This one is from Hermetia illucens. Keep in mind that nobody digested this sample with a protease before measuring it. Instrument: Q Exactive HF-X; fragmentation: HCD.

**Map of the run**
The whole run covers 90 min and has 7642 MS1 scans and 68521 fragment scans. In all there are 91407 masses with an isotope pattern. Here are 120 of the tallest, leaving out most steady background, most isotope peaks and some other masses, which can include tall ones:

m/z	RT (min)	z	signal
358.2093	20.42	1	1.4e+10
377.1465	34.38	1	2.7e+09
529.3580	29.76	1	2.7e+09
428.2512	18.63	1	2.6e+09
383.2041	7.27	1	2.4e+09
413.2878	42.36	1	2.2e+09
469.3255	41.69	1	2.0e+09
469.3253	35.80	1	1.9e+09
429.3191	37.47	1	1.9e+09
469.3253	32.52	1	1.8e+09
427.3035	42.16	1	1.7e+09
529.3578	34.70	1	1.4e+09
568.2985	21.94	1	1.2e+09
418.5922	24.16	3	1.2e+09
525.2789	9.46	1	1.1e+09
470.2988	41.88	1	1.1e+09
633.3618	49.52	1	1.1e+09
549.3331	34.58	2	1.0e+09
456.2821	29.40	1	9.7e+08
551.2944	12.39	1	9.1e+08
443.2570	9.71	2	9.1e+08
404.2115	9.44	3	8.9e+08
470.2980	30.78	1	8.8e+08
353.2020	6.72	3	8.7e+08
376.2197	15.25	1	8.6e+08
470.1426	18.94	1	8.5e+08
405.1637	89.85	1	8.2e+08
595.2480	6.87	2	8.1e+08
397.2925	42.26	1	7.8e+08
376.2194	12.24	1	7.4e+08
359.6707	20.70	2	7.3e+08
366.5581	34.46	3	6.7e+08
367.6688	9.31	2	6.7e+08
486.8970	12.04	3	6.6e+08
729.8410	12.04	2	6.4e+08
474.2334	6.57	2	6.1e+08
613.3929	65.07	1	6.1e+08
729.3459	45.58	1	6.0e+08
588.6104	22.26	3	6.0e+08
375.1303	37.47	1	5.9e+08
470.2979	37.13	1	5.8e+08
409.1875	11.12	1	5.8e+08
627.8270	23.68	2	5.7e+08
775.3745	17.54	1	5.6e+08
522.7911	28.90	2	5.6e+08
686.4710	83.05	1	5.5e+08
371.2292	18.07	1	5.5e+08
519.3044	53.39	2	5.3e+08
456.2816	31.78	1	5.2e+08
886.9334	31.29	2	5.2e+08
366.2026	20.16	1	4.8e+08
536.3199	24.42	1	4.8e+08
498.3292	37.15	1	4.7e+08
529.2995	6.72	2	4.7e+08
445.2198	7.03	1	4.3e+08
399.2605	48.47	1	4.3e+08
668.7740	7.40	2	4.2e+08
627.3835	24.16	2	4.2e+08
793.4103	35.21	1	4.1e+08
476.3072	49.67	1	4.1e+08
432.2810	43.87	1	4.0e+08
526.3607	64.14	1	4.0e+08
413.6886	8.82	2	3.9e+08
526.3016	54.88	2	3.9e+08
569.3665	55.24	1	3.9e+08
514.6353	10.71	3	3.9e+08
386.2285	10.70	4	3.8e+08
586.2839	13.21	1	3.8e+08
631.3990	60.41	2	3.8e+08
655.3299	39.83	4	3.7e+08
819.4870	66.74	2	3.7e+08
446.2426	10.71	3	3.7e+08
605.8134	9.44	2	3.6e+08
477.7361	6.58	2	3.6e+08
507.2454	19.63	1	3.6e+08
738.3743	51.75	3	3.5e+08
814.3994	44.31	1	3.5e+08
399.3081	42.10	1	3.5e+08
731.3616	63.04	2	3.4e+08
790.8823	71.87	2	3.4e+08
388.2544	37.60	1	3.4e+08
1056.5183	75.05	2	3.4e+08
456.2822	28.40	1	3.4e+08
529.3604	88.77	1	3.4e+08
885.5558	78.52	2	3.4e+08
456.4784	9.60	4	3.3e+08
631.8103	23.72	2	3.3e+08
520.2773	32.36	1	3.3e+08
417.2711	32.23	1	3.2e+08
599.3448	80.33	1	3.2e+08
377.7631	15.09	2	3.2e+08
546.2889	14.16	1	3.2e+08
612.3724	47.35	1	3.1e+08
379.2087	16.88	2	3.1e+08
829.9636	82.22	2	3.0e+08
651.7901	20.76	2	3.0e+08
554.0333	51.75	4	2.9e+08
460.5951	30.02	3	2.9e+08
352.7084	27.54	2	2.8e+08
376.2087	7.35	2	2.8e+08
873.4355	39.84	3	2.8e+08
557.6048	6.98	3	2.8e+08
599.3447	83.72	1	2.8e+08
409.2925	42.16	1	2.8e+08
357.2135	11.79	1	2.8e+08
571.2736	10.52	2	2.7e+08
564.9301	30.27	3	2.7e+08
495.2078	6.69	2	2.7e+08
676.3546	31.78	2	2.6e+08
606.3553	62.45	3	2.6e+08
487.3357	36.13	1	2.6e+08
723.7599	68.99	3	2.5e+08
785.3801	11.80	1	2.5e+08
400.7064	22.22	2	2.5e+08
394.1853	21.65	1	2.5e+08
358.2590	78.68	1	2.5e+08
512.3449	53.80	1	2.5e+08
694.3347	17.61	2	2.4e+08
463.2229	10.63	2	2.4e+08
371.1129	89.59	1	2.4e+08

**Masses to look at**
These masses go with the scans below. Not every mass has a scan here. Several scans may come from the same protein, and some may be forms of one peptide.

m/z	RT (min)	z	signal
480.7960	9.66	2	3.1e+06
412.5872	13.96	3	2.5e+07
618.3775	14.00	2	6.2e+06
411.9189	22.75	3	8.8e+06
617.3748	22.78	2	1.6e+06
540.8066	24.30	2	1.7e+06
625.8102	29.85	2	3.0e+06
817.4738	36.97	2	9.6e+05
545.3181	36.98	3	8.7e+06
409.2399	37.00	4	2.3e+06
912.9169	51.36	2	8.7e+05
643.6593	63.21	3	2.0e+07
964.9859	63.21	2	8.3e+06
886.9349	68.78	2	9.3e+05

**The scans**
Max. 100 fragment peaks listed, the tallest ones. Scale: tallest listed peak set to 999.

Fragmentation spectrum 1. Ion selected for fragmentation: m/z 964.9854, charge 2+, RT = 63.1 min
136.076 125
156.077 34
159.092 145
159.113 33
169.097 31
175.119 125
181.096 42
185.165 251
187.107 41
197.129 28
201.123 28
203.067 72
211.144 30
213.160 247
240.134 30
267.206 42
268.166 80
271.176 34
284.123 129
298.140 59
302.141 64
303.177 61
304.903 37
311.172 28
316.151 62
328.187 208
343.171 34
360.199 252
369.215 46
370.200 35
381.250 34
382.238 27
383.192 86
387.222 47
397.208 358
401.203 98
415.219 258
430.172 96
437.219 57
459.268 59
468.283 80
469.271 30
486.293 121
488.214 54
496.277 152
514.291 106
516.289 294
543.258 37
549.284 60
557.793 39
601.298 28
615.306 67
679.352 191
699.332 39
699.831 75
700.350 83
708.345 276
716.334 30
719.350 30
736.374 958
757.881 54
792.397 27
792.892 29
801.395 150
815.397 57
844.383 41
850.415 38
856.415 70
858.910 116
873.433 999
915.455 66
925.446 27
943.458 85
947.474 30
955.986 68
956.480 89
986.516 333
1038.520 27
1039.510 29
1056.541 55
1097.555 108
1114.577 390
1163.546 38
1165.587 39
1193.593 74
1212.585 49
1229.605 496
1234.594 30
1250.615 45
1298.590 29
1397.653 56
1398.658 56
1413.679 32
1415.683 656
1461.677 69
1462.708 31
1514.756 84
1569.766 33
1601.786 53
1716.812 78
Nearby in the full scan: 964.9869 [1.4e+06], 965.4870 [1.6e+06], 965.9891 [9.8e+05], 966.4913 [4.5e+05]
Best candidate: VLDSVWDQLHGYGVGGAR - 0.99
Protein: Uncharacterized protein (HERILL_LOCUS4200, A0A7R8YR31)
Annotated peaks:
- 136.076: Y immonium
- 159.092: W immonium
- 159.113: int SV-CO
- 169.097: int SV-H2O
- 175.119: y1
- 185.165: a2
- 187.107: int SV
- 203.067: int DS
- 213.160: b2
- 298.140: int LDS-H2O
- 303.177: y3
- 316.151: int LDS
- 328.187: b3
- 343.171: y4-NH3
- 360.199: y4
- 387.222: a4
- 397.208: b4-H2O
- 415.219: b4
- 430.172: int WDQ
- 437.219: y9++
- 459.268: y5
- 486.293: a5
- 488.214: int DSVW
- 496.277: b5-H2O
- 514.291: b5
- 516.289: y6
- 543.258: int WDQL
- 549.284: y11-NH3++
- 557.793: y11++
- 615.306: y12++
- 679.352: y7
- 699.831: y13-NH3++
- 708.345: y13++
- 719.350: y8-NH3
- 736.374: y8
- 757.881: y14++
- 792.397: y15-H2O++
- 792.892: y15-H2O++ iso1
- 801.395: y15++
- 815.397: b7
- 856.415: y9-NH3
- 858.910: y16++
- 873.433: y9
- 915.455: y17++
- 925.446: b8-H2O
- 943.458: b8
- 955.986: prec-H2O++
- 956.480: prec-NH3++
- 986.516: y10
- 1038.520: b9-H2O
- 1039.510: b9-NH3
- 1056.541: b9
- 1097.555: y11-NH3
- 1114.577: y11
- 1193.593: b10
- 1212.585: y12-NH3
- 1229.605: y12
- 1250.615: b11
- 1398.658: y13-NH3
- 1413.679: b12
- 1415.683: y13
- 1514.756: y14
- 1569.766: b14
- 1601.786: y15
- 1716.812: y16

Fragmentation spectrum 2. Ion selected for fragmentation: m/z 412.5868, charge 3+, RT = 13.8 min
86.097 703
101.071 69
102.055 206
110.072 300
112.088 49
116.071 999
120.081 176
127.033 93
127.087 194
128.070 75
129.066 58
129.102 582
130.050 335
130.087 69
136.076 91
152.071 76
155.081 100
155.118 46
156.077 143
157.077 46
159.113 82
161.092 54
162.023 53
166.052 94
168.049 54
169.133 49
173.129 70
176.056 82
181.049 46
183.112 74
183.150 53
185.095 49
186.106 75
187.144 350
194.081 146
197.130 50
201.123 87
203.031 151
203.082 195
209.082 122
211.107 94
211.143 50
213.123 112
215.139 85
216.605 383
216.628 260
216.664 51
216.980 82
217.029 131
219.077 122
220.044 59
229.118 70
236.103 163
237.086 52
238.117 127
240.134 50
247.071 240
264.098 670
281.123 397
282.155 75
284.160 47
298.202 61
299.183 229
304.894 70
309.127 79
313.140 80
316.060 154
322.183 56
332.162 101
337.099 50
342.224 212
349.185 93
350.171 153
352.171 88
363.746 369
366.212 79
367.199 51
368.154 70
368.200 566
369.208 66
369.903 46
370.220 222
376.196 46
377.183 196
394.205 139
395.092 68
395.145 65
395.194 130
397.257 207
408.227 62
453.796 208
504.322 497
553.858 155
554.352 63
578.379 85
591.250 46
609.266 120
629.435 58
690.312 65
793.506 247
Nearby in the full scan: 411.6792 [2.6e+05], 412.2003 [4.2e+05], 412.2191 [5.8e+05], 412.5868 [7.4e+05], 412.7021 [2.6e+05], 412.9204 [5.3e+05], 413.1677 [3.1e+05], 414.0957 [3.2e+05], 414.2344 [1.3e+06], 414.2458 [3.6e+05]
Best candidate: [Acetyl]-SVTISKKRKF - 0.95
Protein: 40S ribosomal protein S3 (HERILL_LOCUS14268, A0A7R8V575)
Annotated peaks:
- 86.097: L/I immonium
- 102.055: a1
- 112.088: R-NH3 immonium
- 120.081: F immonium
- 130.050: b1
- 201.123: a2
- 211.107: b2-H2O
- 229.118: b2
- 397.257: y6++
- 453.796: y7++
- 504.322: y8++
- 553.858: y9++
- 578.379: y4
- 793.506: y6

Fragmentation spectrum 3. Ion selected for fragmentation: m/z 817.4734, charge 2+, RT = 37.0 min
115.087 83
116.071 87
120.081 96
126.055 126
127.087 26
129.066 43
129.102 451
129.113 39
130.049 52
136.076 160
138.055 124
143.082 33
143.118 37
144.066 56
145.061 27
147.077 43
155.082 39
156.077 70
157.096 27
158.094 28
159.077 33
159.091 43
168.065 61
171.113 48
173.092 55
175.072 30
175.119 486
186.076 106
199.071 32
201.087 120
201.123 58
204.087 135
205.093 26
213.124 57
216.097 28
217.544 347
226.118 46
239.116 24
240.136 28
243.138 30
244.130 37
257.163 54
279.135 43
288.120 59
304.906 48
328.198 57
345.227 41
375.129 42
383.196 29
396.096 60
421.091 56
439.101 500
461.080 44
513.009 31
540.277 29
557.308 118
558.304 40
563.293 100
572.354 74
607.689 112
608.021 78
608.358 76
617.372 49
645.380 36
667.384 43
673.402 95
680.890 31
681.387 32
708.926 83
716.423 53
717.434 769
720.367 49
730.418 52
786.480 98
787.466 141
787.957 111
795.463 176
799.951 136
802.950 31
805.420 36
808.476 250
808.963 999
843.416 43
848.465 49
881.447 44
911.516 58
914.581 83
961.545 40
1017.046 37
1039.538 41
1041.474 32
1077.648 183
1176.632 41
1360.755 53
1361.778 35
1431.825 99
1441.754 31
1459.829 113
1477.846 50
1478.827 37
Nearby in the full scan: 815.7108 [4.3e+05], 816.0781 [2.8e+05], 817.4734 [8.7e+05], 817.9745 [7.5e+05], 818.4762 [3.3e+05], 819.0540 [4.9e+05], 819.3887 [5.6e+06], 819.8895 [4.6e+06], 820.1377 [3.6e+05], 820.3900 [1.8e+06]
Best candidate: AESLRYKLTGGLAVR - 0.99
Protein: 40S ribosomal protein S3 (HERILL_LOCUS14268, A0A7R8V575)
Annotated peaks:
- 129.113: R immonium
- 136.076: Y immonium
- 143.118: int GL-CO
- 158.094: y1-NH3
- 159.077: int TG
- 171.113: int GL
- 173.092: a2
- 175.119: y1
- 201.087: b2
- 201.123: int SL
- 216.097: int TGG
- 257.163: y2-NH3
- 288.120: b3
- 328.198: y3-NH3
- 345.227: y3
- 383.196: b4-H2O
- 540.277: b5-NH3
- 557.308: b5
- 572.354: y6
- 617.372: y11++
- 673.402: y7
- 680.890: b13++
- 681.387: b13++ iso1
- 708.926: y13-NH3++
- 717.434: y13++
- 720.367: b6
- 730.418: b14++
- 786.480: y8
- 808.476: prec-H2O++
- 808.963: prec-NH3++
- 848.465: b7
- 914.581: y9
- 961.545: b8
- 1077.648: y10
- 1176.632: b11
- 1360.755: b13
- 1459.829: b14

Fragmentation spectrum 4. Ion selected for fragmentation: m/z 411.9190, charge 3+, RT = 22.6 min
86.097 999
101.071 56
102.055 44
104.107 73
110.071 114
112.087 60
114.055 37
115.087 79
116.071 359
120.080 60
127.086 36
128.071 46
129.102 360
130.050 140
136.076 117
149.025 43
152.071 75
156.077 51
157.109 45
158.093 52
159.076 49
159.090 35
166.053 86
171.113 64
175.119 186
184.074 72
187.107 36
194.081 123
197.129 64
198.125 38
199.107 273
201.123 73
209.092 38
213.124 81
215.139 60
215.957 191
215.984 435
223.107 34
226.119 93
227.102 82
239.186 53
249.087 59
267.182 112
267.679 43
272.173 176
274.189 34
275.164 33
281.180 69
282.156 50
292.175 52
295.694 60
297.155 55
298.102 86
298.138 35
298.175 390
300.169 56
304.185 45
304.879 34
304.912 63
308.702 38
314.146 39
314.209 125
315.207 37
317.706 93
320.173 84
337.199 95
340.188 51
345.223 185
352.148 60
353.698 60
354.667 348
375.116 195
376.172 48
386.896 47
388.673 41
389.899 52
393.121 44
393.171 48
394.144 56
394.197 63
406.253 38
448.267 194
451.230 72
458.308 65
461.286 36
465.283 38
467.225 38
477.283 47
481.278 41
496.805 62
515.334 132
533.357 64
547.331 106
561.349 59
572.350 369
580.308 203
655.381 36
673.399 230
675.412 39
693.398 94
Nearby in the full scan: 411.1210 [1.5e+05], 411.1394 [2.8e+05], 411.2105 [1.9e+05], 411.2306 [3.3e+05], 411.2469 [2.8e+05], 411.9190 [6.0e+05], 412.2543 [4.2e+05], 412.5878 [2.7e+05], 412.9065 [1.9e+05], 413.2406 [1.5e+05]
Relative to scan 3, this peptide measures about 400.20 Da lighter. The peaks in common include that scan's y1, y3, y6 and y7. Moved by the same mass: scan 3's b6 to 320.173 (b2 here), b7 to 448.267 (b3 here), b8 to 561.349 (b4 here).
Best candidate: RYKLTGGLAVR - 0.99
Protein: 40S ribosomal protein S3 (HERILL_LOCUS14268, A0A7R8V575)
Annotated peaks:
- 86.097: L/I immonium
- 112.087: R-NH3 immonium
- 136.076: Y immonium
- 157.109: y1-H2O
- 158.093: y1-NH3
- 175.119: y1
- 272.173: b4-H2O++
- 274.189: y2
- 281.180: b4++
- 292.175: a2
- 320.173: b2
- 337.199: y7++
- 345.223: y3
- 448.267: b3
- 458.308: y4
- 515.334: y5
- 533.357: a4
- 561.349: b4
- 572.350: y6
- 655.381: y7-H2O
- 673.399: y7

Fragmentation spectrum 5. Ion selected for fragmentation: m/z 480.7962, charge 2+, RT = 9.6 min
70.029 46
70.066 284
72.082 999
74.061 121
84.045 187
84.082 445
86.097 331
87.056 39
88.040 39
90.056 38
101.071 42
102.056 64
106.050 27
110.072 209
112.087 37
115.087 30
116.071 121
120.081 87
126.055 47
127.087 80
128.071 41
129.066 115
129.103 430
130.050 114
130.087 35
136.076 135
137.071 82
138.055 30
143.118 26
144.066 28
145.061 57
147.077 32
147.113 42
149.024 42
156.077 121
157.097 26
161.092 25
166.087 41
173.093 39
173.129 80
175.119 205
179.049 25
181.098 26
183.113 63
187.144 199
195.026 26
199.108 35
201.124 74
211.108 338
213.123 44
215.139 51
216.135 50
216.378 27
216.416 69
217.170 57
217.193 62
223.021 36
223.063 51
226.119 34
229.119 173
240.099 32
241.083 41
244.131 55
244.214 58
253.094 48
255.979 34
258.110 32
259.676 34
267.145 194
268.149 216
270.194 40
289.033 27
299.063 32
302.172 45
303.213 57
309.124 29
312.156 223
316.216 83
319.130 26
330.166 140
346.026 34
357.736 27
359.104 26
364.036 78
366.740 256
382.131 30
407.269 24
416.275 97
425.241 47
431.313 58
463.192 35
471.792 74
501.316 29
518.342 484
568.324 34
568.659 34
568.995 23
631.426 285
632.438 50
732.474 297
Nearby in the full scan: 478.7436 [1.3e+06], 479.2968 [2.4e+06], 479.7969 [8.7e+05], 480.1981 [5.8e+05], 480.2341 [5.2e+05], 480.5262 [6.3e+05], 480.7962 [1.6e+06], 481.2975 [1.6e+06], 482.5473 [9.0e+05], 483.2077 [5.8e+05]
Against scan 2, the neutral mass is about 275.16 Da lighter. Recurring here: scan 2's b1 and b2. Shifted by that mass, divided by the ion's charge: scan 2's y4 to 303.213 (y2 here), y6 to 518.342 (y4 here), y6++ to 259.676 (y4++ here), y7++ to 316.216 (y5++ here), y8++ to 366.740 (y6++ here).
Best candidate: [Acetyl]-SVTISKKR - 0.99
Protein: 40S ribosomal protein S3 (HERILL_LOCUS14268, A0A7R8V575)
Annotated peaks:
- 72.082: V immonium
- 74.061: T immonium
- 84.082: K-NH3 immonium
- 86.097: L/I immonium
- 102.056: a1
- 112.087: R-NH3 immonium
- 130.050: b1
- 175.119: y1
- 187.144: int TI-CO
- 201.124: a2
- 211.108: b2-H2O
- 215.139: int TI
- 216.135: int SK
- 229.119: b2
- 259.676: y4++
- 302.172: a3
- 303.213: y2
- 312.156: b3-H2O
- 316.216: y5++
- 330.166: b3
- 357.736: y6-H2O++
- 366.740: y6++
- 407.269: y7-H2O++
- 416.275: y7++
- 425.241: b4-H2O
- 431.313: y3
- 471.792: prec-H2O++
- 501.316: y4-NH3
- 518.342: y4
- 631.426: y5
- 732.474: y6

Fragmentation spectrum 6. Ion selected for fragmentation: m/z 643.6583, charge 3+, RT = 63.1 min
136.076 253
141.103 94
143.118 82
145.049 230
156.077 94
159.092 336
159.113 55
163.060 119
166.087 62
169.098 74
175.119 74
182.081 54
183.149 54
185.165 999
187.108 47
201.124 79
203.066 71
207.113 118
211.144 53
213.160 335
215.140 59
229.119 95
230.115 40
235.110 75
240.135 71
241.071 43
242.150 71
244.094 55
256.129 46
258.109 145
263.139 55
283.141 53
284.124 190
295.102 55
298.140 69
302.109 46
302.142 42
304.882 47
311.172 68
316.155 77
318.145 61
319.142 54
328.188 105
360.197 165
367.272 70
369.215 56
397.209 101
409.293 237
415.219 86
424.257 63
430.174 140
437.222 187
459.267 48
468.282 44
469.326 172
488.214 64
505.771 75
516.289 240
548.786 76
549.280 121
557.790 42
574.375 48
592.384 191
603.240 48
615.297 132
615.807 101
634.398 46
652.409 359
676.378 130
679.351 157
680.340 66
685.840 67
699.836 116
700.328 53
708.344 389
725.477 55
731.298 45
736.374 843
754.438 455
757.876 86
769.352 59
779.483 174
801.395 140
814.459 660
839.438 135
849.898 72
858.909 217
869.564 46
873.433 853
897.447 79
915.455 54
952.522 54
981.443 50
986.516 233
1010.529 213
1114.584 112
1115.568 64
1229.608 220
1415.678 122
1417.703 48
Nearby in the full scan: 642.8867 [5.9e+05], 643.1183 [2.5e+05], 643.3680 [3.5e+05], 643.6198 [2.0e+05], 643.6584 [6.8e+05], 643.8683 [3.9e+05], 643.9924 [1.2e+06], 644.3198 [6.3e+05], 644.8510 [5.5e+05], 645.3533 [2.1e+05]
Same neutral mass as scan 1, in a different charge state and at about the same time. The peaks in common include scan 1's y12, y12++, y13, y13++, y14++, y15++, y16++ and y17++.
Best candidate: VLDSVWDQLHGYGVGGAR - 0.99
Protein: Uncharacterized protein (HERILL_LOCUS4200, A0A7R8YR31)
Annotated peaks:
- 136.076: Y immonium
- 159.092: W immonium
- 159.113: int SV-CO
- 169.098: int SV-H2O
- 175.119: y1
- 185.165: a2
- 187.108: int SV
- 201.124: int LD-CO
- 203.066: int DS
- 213.160: b2
- 229.119: int LD
- 242.150: int QL
- 244.094: int DQ
- 328.188: b3
- 360.197: y4
- 397.209: b4-H2O
- 415.219: b4
- 430.174: int WDQ
- 437.222: y9++
- 459.267: y5
- 488.214: int DSVW
- 516.289: y6
- 549.280: y11-NH3++
- 557.790: y11++
- 615.297: y12++
- 679.351: y7
- 699.836: y13-NH3++
- 708.344: y13++
- 736.374: y8
- 757.876: y14++
- 801.395: y15++
- 849.898: y16-H2O++
- 858.909: y16++
- 873.433: y9
- 915.455: y17++
- 986.516: y10
- 1114.584: y11
- 1229.608: y12
- 1415.678: y13

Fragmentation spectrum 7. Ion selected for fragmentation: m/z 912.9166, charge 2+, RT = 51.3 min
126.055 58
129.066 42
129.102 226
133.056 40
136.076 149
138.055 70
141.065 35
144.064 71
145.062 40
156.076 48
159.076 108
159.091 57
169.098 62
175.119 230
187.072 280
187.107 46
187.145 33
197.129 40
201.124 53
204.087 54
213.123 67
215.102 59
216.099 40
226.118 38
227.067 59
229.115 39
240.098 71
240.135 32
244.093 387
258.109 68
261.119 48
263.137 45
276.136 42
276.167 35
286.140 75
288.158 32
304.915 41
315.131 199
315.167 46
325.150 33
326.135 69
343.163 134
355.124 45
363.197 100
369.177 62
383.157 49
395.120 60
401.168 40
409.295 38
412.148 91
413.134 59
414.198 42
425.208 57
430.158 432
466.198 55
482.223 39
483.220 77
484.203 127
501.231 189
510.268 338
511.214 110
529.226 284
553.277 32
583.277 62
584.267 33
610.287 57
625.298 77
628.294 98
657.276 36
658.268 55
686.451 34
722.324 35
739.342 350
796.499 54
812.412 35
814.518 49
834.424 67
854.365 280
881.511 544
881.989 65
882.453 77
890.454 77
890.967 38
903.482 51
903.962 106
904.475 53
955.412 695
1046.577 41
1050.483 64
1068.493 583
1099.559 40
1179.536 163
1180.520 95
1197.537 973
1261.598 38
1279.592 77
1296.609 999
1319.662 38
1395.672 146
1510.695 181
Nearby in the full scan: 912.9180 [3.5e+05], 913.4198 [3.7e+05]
Best candidate: GEQDVVELTDNDFSTR - 0.99
Protein: Protein disulfide-isomerase (HERILL_LOCUS483, A0A7R8UAC4)
Annotated peaks:
- 159.076: a2
- 175.119: y1
- 187.072: b2
- 187.107: int DV-CO
- 215.102: int DV
- 216.099: int QD-CO
- 240.098: int EQ-H2O
- 244.093: int QD
- 258.109: int EQ
- 276.167: y2
- 315.131: b3
- 343.163: int QDV
- 363.197: y3
- 412.148: b4-H2O
- 413.134: b4-NH3
- 430.158: b4
- 501.231: a5
- 510.268: y4
- 511.214: b5-H2O
- 529.226: b5
- 610.287: b6-H2O
- 625.298: y5
- 628.294: b6
- 739.342: y6
- 854.365: y7
- 955.412: y8
- 1050.483: y9-H2O
- 1068.493: y9
- 1179.536: y10-H2O
- 1180.520: y10-NH3
- 1197.537: y10
- 1279.592: y11-NH3
- 1296.609: y11
- 1395.672: y12
- 1510.695: y13

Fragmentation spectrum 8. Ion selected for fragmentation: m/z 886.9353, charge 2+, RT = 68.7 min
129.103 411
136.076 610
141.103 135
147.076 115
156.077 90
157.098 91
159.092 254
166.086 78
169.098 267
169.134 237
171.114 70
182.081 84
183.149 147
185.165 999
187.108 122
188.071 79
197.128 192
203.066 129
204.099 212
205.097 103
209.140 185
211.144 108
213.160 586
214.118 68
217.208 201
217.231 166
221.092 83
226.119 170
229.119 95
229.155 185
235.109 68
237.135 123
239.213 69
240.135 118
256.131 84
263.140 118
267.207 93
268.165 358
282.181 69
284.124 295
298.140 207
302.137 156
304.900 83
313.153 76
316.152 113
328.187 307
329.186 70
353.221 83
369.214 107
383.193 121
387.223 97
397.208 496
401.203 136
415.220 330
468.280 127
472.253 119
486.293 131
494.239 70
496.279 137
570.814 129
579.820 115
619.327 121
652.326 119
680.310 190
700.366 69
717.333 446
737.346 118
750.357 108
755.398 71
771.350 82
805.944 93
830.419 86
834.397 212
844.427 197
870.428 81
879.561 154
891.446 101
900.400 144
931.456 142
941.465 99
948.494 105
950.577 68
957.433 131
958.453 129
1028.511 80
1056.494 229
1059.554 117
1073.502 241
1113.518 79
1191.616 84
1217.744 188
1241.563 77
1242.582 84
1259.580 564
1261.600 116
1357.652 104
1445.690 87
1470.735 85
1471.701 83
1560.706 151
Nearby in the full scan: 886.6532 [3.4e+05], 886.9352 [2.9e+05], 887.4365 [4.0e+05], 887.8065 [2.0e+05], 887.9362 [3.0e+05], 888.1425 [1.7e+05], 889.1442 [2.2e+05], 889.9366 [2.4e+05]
Against scan 6, this peptide measures about 156.10 Da lighter. The peaks in common include scan 6's b2, b3 and b4. Moved by the same mass: that scan's y4 to 204.099 (y3 here), y9 to 717.333 (y8 here), y10 to 830.419 (y9 here), y12 to 1073.502 (y11 here), y13 to 1259.580 (y12 here).
Best candidate: VLDSVWDQLHGYGVGGA - 0.99
Protein: Uncharacterized protein (HERILL_LOCUS4200, A0A7R8YR31)
Annotated peaks:
- 136.076: Y immonium
- 147.076: y2
- 159.092: W immonium
- 185.165: a2
- 204.099: y3
- 213.160: b2
- 214.118: int GVG
- 284.124: int DSV-H2O
- 298.140: int LDS-H2O
- 302.137: int DSV
- 316.152: int LDS
- 328.187: b3
- 387.223: a4
- 397.208: b4-H2O
- 415.220: b4
- 494.239: int DQLH
- 496.279: b5-H2O
- 700.366: b6
- 717.333: y8
- 830.419: y9
- 1073.502: y11
- 1241.563: y12-H2O
- 1259.580: y12
- 1445.690: y14
- 1560.706: y15

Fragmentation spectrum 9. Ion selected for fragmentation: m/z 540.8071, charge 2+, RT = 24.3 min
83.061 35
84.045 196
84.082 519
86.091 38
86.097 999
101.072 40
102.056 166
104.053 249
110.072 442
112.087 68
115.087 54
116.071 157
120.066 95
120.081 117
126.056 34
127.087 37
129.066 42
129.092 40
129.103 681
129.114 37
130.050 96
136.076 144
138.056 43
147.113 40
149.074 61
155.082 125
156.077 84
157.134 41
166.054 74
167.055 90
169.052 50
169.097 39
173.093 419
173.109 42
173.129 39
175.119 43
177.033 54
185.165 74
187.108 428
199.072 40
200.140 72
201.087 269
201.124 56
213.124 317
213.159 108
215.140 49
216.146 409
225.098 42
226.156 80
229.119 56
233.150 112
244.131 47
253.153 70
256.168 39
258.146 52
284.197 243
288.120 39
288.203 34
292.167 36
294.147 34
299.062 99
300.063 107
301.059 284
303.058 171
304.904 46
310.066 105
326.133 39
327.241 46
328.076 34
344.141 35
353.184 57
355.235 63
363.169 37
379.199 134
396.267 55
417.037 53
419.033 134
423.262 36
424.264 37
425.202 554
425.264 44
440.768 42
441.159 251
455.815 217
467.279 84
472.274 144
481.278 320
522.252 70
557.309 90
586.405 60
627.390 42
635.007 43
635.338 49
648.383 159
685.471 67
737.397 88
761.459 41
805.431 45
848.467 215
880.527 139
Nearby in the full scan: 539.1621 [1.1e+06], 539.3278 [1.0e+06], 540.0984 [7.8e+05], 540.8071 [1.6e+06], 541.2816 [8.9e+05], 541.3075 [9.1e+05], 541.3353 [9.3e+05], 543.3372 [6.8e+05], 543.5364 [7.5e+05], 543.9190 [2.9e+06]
Best candidate: AESLRYKLT - 0.45
Protein: 40S ribosomal protein S3 (HERILL_LOCUS14268, A0A7R8V575), if the peptide is right
Annotated peaks:
- 84.045: E-H2O immonium
- 84.082: K-NH3 immonium
- 86.097: L/I immonium
- 102.056: y1-H2O
- 112.087: R-NH3 immonium
- 120.066: y1
- 129.114: R immonium
- 136.076: Y immonium
- 173.093: a2
- 201.087: b2
- 215.140: y2-H2O
- 233.150: y2
- 288.120: b3
- 440.768: y7++
- 472.274: b8-H2O++
- 481.278: b8++
- 557.309: b5
- 848.467: b7
- 880.527: y7

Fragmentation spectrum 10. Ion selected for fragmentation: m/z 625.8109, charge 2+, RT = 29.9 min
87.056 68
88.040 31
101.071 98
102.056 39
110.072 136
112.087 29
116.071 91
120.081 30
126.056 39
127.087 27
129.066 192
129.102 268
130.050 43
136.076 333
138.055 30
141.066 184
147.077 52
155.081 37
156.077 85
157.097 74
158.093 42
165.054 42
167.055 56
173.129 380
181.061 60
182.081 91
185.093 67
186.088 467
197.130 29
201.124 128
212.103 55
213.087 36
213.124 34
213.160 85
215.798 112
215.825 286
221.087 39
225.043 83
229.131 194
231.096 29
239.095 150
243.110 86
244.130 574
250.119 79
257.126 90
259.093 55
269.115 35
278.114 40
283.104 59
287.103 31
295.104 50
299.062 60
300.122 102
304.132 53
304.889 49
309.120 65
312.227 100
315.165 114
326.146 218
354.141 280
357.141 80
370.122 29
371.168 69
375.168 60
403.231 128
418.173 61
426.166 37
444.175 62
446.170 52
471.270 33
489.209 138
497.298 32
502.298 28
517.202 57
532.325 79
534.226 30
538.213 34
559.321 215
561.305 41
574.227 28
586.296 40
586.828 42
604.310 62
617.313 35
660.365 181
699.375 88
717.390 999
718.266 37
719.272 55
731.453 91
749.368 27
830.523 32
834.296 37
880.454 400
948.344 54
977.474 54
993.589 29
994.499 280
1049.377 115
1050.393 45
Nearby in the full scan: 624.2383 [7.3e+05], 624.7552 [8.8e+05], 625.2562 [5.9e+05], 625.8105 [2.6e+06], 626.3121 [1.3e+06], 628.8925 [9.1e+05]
Best candidate: AGGANYGTGVRDL - 0.99
Protein: Coactosin-like protein (HERILL_LOCUS14150, A0A7R8V2V2)
Annotated peaks:
- 87.056: N immonium
- 88.040: D immonium
- 101.071: a2
- 112.087: R-NH3 immonium
- 129.066: b2
- 136.076: Y immonium
- 158.093: a3
- 186.088: b3
- 229.131: a4
- 243.110: int GAN
- 257.126: b4
- 315.165: int GTGV
- 354.141: b5-NH3
- 371.168: b5
- 403.231: y3
- 502.298: y4
- 517.202: b6-NH3
- 534.226: b6
- 559.321: y5
- 574.227: b7-NH3
- 660.365: y6
- 699.375: y7-H2O
- 717.390: y7
- 880.454: y8
- 977.474: y9-NH3
- 994.499: y9

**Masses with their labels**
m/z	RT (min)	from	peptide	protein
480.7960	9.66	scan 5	[Acetyl]-SVTISKKR	40S ribosomal protein S3 (A0A7R8V575)
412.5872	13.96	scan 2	[Acetyl]-SVTISKKRKF	40S ribosomal protein S3 (A0A7R8V575)
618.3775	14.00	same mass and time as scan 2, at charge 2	[Acetyl]-SVTISKKRKF	40S ribosomal protein S3 (A0A7R8V575)
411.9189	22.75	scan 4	RYKLTGGLAVR	40S ribosomal protein S3 (A0A7R8V575)
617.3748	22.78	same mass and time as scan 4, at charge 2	RYKLTGGLAVR	40S ribosomal protein S3 (A0A7R8V575)
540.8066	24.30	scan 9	AESLRYKLT (only a guess)	40S ribosomal protein S3 (A0A7R8V575), if the peptide is right
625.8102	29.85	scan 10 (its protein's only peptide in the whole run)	AGGANYGTGVRDL	Coactosin-like protein (A0A7R8V2V2) (rests on one peptide)
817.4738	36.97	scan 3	AESLRYKLTGGLAVR	40S ribosomal protein S3 (A0A7R8V575)
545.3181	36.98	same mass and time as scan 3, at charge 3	AESLRYKLTGGLAVR	40S ribosomal protein S3 (A0A7R8V575)
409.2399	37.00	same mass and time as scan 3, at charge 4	AESLRYKLTGGLAVR	40S ribosomal protein S3 (A0A7R8V575)
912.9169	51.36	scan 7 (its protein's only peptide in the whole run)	GEQDVVELTDNDFSTR	Protein disulfide-isomerase (A0A7R8UAC4) (rests on one peptide)
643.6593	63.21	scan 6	VLDSVWDQLHGYGVGGAR	Uncharacterized protein (A0A7R8YR31)
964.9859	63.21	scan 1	VLDSVWDQLHGYGVGGAR	Uncharacterized protein (A0A7R8YR31)
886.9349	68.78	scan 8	VLDSVWDQLHGYGVGGA	Uncharacterized protein (A0A7R8YR31)

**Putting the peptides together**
- Scans 1, 6 and 8: 2 peptides of Uncharacterized protein (HERILL_LOCUS4200, A0A7R8YR31). These scans cover residues 17-34 of its 834 residues.
- Scans 2, 3, 4 and 5: 4 peptides of 40S ribosomal protein S3 (HERILL_LOCUS14268, A0A7R8V575). These scans cover residues 2-11 and 102-116 of its 241 residues. Scan 9 may belong here too.